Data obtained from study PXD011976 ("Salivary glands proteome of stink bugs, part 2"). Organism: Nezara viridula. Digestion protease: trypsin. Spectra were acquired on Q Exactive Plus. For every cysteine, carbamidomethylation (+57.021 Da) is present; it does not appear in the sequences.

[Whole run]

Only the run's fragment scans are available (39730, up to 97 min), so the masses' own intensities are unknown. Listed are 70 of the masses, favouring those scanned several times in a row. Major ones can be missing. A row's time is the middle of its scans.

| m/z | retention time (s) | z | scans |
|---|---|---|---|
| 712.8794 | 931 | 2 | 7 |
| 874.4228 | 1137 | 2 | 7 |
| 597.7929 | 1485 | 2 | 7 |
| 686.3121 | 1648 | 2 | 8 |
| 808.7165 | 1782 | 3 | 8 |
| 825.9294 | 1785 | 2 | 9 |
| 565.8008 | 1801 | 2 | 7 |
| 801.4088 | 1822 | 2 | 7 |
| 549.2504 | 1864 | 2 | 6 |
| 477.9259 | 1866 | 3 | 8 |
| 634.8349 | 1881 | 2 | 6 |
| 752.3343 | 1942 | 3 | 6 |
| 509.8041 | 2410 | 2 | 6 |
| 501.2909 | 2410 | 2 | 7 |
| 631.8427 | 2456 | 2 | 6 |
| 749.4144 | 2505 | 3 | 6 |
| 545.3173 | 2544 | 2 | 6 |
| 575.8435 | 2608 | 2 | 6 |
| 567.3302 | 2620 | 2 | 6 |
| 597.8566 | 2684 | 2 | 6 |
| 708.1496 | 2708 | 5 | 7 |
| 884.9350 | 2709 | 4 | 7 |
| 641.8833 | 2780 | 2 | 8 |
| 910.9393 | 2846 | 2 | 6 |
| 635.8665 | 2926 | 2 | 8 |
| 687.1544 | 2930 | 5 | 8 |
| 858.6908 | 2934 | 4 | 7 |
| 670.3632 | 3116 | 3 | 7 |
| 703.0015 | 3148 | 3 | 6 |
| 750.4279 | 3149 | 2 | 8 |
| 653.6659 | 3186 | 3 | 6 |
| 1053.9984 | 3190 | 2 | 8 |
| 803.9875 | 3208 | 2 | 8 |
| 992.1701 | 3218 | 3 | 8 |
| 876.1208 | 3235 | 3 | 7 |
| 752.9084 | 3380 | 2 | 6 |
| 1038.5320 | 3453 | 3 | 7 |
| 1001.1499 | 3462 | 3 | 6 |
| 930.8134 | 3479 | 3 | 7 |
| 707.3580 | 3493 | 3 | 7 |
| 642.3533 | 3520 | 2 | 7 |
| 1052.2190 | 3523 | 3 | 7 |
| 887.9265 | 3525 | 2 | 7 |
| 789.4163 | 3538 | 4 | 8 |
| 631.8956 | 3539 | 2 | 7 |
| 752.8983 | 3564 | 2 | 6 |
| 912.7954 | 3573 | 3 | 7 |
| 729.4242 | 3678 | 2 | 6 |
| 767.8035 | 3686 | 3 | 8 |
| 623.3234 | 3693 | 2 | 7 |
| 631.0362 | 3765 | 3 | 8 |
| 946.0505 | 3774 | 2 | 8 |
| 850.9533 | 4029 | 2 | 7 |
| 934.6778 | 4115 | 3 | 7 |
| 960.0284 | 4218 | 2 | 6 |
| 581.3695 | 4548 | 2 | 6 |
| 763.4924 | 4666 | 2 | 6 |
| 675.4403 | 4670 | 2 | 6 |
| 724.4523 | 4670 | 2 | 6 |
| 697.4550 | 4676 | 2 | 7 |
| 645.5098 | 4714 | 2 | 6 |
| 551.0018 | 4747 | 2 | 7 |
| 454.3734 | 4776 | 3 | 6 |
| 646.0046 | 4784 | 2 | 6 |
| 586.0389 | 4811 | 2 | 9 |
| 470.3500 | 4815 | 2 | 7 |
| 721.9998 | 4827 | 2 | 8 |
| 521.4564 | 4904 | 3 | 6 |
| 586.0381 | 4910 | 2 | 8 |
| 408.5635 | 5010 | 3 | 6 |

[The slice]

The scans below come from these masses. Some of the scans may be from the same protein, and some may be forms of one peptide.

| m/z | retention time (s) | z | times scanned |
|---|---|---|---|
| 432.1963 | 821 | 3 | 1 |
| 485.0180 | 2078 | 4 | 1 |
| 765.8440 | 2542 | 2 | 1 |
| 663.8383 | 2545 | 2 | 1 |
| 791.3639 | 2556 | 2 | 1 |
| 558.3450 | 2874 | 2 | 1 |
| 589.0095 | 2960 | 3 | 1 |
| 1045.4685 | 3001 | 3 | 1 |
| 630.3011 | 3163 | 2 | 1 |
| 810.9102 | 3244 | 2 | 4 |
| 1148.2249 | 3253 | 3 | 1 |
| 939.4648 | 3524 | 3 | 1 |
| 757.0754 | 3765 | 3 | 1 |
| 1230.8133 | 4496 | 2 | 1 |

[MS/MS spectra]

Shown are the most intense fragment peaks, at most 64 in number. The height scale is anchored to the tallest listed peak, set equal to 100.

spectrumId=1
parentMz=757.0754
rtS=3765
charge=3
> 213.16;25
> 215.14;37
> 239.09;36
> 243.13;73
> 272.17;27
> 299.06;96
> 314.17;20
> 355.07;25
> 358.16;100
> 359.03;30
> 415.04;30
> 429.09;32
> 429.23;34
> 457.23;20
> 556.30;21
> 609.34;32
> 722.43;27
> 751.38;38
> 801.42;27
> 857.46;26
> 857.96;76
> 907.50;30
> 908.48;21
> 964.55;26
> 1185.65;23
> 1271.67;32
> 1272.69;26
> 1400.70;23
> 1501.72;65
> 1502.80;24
Peptide: IEDVVLVTESGYEILSHLPR
Certainty: 0.99
Close rivals: -
Interpreted peaks: 213.16 = VL internal; 215.14 = a2; 243.13 = b2; 272.17 = y2; 314.17 = DVV internal; 358.16 = b3; 429.23 = a4; 457.23 = b4; 556.30 = b5; 609.34 = y5; 722.43 = y6; 751.38 = y13²⁺; 857.46 = y15²⁺; 964.55 = y8; 1271.67 = y11; 1400.70 = y12

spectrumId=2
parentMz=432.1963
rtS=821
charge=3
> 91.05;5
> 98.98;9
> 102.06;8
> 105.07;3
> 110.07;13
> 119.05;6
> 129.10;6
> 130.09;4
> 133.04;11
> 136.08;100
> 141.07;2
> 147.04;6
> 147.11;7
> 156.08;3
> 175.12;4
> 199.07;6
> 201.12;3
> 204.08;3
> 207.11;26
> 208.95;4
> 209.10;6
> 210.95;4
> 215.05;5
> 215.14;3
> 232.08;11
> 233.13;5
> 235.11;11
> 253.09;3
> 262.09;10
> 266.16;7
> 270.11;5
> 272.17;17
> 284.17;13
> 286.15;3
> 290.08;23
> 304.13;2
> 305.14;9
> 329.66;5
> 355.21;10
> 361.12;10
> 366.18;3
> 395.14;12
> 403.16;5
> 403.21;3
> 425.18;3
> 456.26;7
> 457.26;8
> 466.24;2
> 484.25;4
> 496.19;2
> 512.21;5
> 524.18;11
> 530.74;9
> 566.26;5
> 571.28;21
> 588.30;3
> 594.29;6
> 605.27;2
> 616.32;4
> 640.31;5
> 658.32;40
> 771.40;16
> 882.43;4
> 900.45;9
Peptide: YACEISSEAHK
Certainty: 0.99
Close rivals: -
Interpreted peaks: 102.06 = immonium E; 110.07 = immonium H; 129.10 = y1-H2O; 130.09 = y1-NH3; 133.04 = immonium C(cam); 136.08 = immonium Y; 147.11 = y1; 201.12 = IS internal; 204.08 = AC-CO internal; 207.11 = a2; 209.10 = AH internal; 232.08 = AC internal; 235.11 = b2; 262.09 = CE-CO internal; 266.16 = y2-H2O; 284.17 = y2; 286.15 = y5²⁺; 290.08 = CE internal; 329.66 = y6²⁺; 355.21 = y3; 361.12 = ACE internal; 395.14 = b3; 403.16 = CEI internal; 425.18 = SEAH internal; 466.24 = y4-H2O; 484.25 = y4; 496.19 = a4; 524.18 = b4; 530.74 = y9²⁺; 566.26 = y10²⁺; 571.28 = y5; 640.31 = y6-H2O; 658.32 = y6; 771.40 = y7; 882.43 = y8-H2O; 900.45 = y8

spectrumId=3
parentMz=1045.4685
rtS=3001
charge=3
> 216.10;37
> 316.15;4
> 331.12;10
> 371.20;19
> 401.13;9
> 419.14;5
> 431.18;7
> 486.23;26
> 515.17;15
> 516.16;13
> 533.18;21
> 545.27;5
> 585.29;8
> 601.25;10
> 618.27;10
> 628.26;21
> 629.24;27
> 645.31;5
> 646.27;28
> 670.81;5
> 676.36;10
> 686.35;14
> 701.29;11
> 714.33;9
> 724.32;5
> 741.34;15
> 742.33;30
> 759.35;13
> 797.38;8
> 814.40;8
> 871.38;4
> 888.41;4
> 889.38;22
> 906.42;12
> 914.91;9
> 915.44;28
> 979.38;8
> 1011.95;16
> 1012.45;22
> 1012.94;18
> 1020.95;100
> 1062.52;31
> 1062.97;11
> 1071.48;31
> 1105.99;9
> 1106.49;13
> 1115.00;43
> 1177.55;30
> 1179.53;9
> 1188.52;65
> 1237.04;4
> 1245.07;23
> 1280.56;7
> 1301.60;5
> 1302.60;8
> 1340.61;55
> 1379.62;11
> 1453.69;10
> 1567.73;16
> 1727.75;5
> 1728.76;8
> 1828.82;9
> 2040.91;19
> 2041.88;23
Peptide: NTDSDLLFSTPDTCNIYDFTQTVDHSK
Certainty: 0.99
Close rivals: -
Interpreted peaks: 216.10 = b2; 316.15 = SDL internal; 331.12 = b3; 371.20 = y3; 401.13 = b4-NH3; 419.14 = TDSD internal; 431.18 = DSDL internal; 486.23 = y4; 515.17 = b5-H2O; 516.16 = b5-NH3; 533.18 = b5; 585.29 = y5; 618.27 = a6; 628.26 = b6-H2O; 629.24 = b6-NH3; 646.27 = b6; 670.81 = y11²⁺; 686.35 = y6; 701.29 = PDTCNI internal; 741.34 = b7-H2O; 742.33 = b7-NH3; 759.35 = b7; 797.38 = y7-NH3; 814.40 = y7; 888.41 = b8-H2O; 889.38 = b8-NH3; 906.42 = b8; 914.91 = y15²⁺; 915.44 = y8; 1011.95 = y17-H2O²⁺; 1012.45 = y17-NH3²⁺; 1020.95 = y17²⁺; 1062.52 = y9; 1062.97 = y18-NH3²⁺; 1071.48 = y18²⁺; 1105.99 = y19-H2O²⁺; 1106.49 = y19-NH3²⁺; 1115.00 = y19²⁺; 1177.55 = y10; 1179.53 = y20-H2O²⁺; 1188.52 = y20²⁺; 1245.07 = y21²⁺; 1301.60 = y22²⁺; 1340.61 = y11; 1453.69 = y12; 1567.73 = y13; 1727.75 = y14; 1728.76 = y14 iso1; 1828.82 = y15; 2040.91 = y17

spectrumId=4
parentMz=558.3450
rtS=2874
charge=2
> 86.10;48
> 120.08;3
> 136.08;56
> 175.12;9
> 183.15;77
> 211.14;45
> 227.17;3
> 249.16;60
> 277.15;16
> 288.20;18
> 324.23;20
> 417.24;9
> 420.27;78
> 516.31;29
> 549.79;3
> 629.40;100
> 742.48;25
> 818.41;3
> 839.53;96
Peptide: LYPILVELR
Certainty: 0.99
Close rivals: -
Interpreted peaks: 86.10 = immonium L/I; 136.08 = immonium Y; 175.12 = y1; 183.15 = PI-CO internal; 211.14 = PI internal; 227.17 = IL internal; 249.16 = a2; 277.15 = b2; 288.20 = y2; 324.23 = PIL internal; 417.24 = y3; 420.27 = y7²⁺; 516.31 = y4; 629.40 = y5; 742.48 = y6; 839.53 = y7

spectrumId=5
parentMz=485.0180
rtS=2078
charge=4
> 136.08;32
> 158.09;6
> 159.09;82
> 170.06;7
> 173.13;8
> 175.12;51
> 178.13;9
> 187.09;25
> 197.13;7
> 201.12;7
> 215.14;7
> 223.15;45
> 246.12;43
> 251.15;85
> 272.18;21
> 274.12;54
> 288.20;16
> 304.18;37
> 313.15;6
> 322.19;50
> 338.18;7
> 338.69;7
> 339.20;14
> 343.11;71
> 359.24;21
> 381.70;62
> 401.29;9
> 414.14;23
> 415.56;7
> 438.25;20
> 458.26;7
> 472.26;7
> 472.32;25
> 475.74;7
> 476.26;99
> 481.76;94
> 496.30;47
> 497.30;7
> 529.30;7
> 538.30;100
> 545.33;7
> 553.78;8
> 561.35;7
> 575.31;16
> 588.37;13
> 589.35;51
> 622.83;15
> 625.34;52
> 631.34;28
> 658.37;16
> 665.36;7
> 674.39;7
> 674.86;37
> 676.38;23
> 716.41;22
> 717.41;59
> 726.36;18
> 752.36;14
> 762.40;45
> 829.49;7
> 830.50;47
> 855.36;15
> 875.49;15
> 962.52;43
Peptide: HLAPGISWISLHEHAIR
Certainty: 0.99
Close rivals: -
Interpreted peaks: 158.09 = y1-NH3; 159.09 = immonium W; 173.13 = IS-CO internal; 175.12 = y1; 201.12 = IS internal; 223.15 = a2; 246.12 = SW-CO internal; 251.15 = b2; 274.12 = SW internal; 288.20 = y2; 304.18 = b3-H2O; 322.19 = b3; 338.69 = b7²⁺; 339.20 = LAPG internal; 359.24 = y3; 381.70 = y6²⁺; 438.25 = y7²⁺; 458.26 = b5-H2O; 476.26 = b5; 481.76 = y8²⁺; 496.30 = y4; 529.30 = y9-H2O²⁺; 538.30 = y9²⁺; 561.35 = a6; 589.35 = b6; 622.83 = y10-NH3²⁺; 625.34 = y5; 631.34 = y10²⁺; 658.37 = b7-H2O; 674.86 = y11²⁺; 676.38 = b7; 762.40 = y6; 875.49 = y7; 962.52 = y8

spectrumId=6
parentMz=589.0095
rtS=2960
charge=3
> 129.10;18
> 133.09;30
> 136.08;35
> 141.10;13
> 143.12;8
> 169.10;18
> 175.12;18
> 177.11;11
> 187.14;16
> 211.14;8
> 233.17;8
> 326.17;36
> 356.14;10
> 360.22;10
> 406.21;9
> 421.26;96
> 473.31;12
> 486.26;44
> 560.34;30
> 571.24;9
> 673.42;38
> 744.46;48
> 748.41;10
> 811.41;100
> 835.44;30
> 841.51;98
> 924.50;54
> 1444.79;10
Peptide: KEDLPLDLPALSLNVK
Certainty: 0.99
Close rivals: -
Interpreted peaks: 129.10 = y1-H2O; 141.10 = PA-CO internal; 169.10 = PA internal; 211.14 = LP internal; 326.17 = DLP internal; 356.14 = b3-NH3; 360.22 = y3; 406.21 = b7²⁺; 421.26 = y8²⁺; 473.31 = y4; 486.26 = b4; 560.34 = y5; 673.42 = y6; 744.46 = y7; 811.41 = b7; 841.51 = y8; 924.50 = b8

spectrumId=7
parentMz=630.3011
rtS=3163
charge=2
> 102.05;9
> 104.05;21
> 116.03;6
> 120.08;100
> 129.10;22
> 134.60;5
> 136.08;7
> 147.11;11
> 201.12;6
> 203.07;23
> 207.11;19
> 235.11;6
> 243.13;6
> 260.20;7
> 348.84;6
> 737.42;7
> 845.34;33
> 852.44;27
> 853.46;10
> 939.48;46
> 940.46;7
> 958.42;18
Peptide: [Acetyl]-MFSDYSNILK
Certainty: 0.85
Close rivals: -
Interpreted peaks: 104.05 = immonium M; 120.08 = immonium F; 129.10 = y1-H2O; 136.08 = immonium Y; 147.11 = y1; 203.07 = SD internal; 207.11 = FS-CO internal; 235.11 = FS internal; 260.20 = y2; 737.42 = y6; 852.44 = y7; 939.48 = y8

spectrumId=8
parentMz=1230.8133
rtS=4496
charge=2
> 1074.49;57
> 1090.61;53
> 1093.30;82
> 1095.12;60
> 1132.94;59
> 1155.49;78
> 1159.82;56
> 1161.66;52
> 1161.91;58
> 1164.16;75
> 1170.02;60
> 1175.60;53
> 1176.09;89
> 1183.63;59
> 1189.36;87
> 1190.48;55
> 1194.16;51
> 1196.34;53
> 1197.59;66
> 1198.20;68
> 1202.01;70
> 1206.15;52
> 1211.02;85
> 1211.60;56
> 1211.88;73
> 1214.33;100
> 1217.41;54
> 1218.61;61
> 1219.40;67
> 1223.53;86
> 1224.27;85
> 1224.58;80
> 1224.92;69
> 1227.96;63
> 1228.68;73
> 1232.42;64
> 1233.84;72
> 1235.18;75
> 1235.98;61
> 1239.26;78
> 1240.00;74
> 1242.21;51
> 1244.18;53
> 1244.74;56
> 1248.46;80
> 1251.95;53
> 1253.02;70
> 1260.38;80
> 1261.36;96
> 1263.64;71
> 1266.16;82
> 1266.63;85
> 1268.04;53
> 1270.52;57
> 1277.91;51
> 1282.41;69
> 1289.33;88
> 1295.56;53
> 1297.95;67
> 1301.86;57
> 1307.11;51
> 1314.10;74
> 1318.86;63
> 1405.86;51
Peptide: not identified

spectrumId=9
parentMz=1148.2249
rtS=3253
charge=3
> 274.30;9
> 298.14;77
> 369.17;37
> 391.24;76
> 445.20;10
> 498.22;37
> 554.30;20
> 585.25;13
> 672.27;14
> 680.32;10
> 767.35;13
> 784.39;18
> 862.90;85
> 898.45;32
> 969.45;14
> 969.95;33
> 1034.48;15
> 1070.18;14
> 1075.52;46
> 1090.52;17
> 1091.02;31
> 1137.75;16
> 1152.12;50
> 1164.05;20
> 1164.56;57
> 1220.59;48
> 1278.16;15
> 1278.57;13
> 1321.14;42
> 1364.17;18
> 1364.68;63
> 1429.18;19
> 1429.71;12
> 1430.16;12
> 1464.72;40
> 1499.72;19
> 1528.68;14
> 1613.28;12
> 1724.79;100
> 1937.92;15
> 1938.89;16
Peptide: FAPEAAESSIIFLEGGVPVNHYNTDTEYPFK
Certainty: 0.90
Close rivals: -
Interpreted peaks: 298.14 = APE internal; 369.17 = APEA internal; 391.24 = y3; 445.20 = b4; 498.22 = PEAAE internal; 554.30 = y4; 585.25 = PEAAES internal; 784.39 = y6; 862.90 = y14²⁺; 969.45 = y17²⁺; 1075.52 = y29³⁺; 1090.52 = y19²⁺; 1091.02 = y19²⁺ iso1; 1164.05 = y20²⁺; 1220.59 = y21²⁺; 1321.14 = b25-H2O²⁺; 1364.17 = y24²⁺; 1499.72 = y27²⁺; 1528.68 = y12; 1724.79 = y14; 1937.92 = y17

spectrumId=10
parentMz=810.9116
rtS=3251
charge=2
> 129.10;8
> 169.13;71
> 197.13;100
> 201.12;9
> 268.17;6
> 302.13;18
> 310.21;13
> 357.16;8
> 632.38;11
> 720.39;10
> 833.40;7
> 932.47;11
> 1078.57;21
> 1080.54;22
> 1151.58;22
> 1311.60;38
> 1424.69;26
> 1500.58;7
Peptide: none found

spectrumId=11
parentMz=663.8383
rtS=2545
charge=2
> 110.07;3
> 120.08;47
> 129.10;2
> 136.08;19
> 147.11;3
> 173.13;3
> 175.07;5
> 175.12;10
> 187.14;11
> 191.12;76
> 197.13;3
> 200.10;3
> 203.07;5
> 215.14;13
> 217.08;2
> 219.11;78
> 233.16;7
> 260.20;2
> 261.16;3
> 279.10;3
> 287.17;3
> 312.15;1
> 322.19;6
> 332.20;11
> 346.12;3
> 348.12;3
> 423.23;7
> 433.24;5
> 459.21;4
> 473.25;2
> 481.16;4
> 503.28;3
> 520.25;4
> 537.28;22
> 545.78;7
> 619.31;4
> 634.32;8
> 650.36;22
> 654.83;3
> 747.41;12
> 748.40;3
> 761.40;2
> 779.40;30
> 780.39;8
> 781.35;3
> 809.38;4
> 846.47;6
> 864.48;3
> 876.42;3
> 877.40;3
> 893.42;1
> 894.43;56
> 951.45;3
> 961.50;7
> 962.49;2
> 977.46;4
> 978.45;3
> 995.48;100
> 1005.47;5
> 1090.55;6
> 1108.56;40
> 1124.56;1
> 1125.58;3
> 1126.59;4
Peptide: AFLTDEINTFR
Certainty: 0.99
Close rivals: -
Interpreted peaks: 120.08 = immonium F; 175.12 = y1; 187.14 = LT-CO internal; 191.12 = a2; 197.13 = LT-H2O internal; 215.14 = LT internal; 217.08 = TD internal; 219.11 = b2; 233.16 = FL-CO internal; 261.16 = FL internal; 322.19 = y2; 332.20 = b3; 346.12 = TDE internal; 423.23 = y3; 433.24 = b4; 520.25 = y4-NH3; 537.28 = y4; 545.78 = y9-H2O²⁺; 619.31 = y10-H2O²⁺; 650.36 = y5; 654.83 = prec-H2O²⁺; 761.40 = y6-H2O; 779.40 = y6; 876.42 = y7-H2O; 877.40 = y7-NH3; 894.43 = y7; 977.46 = y8-H2O; 978.45 = y8-NH3; 995.48 = y8; 1090.55 = y9-H2O; 1108.56 = y9

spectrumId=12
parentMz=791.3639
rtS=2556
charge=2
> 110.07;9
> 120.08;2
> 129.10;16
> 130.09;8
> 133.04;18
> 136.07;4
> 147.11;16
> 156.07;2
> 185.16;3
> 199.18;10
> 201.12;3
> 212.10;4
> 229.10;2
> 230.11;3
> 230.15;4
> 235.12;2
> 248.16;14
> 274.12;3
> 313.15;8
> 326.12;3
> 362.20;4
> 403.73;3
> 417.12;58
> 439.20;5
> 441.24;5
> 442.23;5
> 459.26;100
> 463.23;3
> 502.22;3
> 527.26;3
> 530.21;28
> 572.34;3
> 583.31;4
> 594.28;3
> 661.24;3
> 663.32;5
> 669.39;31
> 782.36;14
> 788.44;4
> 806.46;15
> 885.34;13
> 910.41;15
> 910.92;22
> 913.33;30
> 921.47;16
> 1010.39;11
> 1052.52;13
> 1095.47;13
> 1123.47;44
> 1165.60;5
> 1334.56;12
Peptide: none found

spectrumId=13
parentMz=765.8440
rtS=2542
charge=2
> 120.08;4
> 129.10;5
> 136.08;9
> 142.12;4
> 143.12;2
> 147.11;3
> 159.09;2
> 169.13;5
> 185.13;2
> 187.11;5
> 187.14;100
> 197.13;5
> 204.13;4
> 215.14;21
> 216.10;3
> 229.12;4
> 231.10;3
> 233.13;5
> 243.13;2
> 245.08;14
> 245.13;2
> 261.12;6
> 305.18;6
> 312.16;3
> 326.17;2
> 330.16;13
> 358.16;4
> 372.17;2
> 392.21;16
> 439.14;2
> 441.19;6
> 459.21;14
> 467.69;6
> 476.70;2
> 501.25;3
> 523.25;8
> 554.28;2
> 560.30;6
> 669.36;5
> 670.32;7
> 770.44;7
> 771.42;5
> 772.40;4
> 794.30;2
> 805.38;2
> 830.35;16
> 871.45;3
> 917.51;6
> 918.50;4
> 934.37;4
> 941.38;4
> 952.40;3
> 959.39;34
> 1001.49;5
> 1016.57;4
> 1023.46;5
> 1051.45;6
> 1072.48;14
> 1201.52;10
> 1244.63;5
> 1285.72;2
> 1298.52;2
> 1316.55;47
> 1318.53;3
Peptide: TIDEIECFMSTGK
Certainty: 0.99
Close rivals: -
Interpreted peaks: 120.08 = immonium F; 129.10 = y1-H2O; 147.11 = y1; 187.11 = y2-NH3; 187.14 = a2; 197.13 = b2-H2O; 204.13 = y2; 215.14 = b2; 229.12 = ID internal; 243.13 = EI internal; 245.08 = DE internal; 305.18 = y3; 312.16 = b3-H2O; 330.16 = b3; 358.16 = IDE internal; 372.17 = EIE internal; 392.21 = y4; 441.19 = b4-H2O; 459.21 = b4; 523.25 = y5; 554.28 = b5-H2O; 670.32 = y6; 830.35 = y7; 941.38 = y8-H2O; 959.39 = y8; 1072.48 = y9; 1201.52 = y10; 1316.55 = y11

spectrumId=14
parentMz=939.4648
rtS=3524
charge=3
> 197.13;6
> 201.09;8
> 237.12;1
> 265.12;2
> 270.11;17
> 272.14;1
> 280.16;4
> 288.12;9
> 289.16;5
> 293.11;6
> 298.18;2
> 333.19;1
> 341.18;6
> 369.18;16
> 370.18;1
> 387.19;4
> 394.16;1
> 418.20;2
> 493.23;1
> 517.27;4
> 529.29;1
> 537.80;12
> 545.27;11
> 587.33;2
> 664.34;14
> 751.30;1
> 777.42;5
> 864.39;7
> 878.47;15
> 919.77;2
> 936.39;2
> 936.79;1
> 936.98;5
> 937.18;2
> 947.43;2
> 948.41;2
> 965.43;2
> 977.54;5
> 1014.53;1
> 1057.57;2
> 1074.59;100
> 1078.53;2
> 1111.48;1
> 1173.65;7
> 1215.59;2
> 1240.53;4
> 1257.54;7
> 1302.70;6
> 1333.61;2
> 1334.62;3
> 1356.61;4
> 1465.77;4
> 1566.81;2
Peptide: AESVPTYSMGNLTYEVPVTLFVENR
Certainty: 0.99
Close rivals: -
Interpreted peaks: 197.13 = VP internal; 201.09 = b2; 237.12 = TY-CO internal; 265.12 = TY internal; 270.11 = b3-H2O; 280.16 = VPT-H2O internal; 288.12 = b3; 289.16 = y2; 293.11 = YE internal; 298.18 = VPT internal; 369.18 = b4-H2O; 387.19 = b4; 418.20 = y3; 493.23 = TYEV internal; 517.27 = y4; 529.29 = y9-NH3²⁺; 537.80 = y9²⁺; 587.33 = y10²⁺; 664.34 = y5; 777.42 = y6; 878.47 = y7; 948.41 = b9-H2O; 977.54 = y8; 1057.57 = y9-NH3; 1074.59 = y9; 1173.65 = y10; 1215.59 = y21²⁺; 1302.70 = y11; 1333.61 = b13-H2O; 1334.62 = b13-H2O iso1; 1465.77 = y12; 1566.81 = y13

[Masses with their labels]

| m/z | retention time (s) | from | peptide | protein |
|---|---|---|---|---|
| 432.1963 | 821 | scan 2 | YACEISSEAHK | Xaa-Pro dipeptidase (A0A9P0H3G8) |
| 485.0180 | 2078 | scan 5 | HLAPGISWISLHEHAIR | Xaa-Pro dipeptidase (A0A9P0H3G8) |
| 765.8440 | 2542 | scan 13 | TIDEIECFMSTGK | Xaa-Pro dipeptidase (A0A9P0H3G8) |
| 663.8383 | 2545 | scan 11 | AFLTDEINTFR | Xaa-Pro dipeptidase (A0A9P0H3G8) |
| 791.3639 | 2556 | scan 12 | unassigned | - |
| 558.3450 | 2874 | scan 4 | LYPILVELR | Xaa-Pro dipeptidase (A0A9P0H3G8) |
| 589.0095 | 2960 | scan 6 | KEDLPLDLPALSLNVK | mitogen-activated protein kinase kinase kinase (A0A9P0HLB2) |
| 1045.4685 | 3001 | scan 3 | NTDSDLLFSTPDTCNIYDFTQTVDHSK | Xaa-Pro dipeptidase (A0A9P0H3G8) |
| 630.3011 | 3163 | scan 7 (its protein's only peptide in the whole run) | [Acetyl]-MFSDYSNILK | DUF1907 domain-containing protein (A0A9P0HLI6) (rests on one peptide) |
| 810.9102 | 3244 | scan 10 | unassigned | - |
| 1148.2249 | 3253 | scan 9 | FAPEAAESSIIFLEGGVPVNHYNTDTEYPFK | Xaa-Pro dipeptidase (A0A9P0H3G8) |
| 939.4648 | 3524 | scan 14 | AESVPTYSMGNLTYEVPVTLFVENR | Xaa-Pro dipeptidase (A0A9P0H3G8) |
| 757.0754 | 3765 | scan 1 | IEDVVLVTESGYEILSHLPR | Xaa-Pro dipeptidase (A0A9P0H3G8) |
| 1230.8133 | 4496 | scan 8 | unassigned | - |

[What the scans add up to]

- Scans 1, 2, 3, 4, 5, 9, 11, 13 and 14: 9 peptides of Xaa-Pro dipeptidase (NEZAVI_LOCUS4777, A0A9P0H3G8). These scans cover residues 5-29, 39-69, 154-189, 202-212, 324-340, 440-450 and 457-489 of its 502 residues.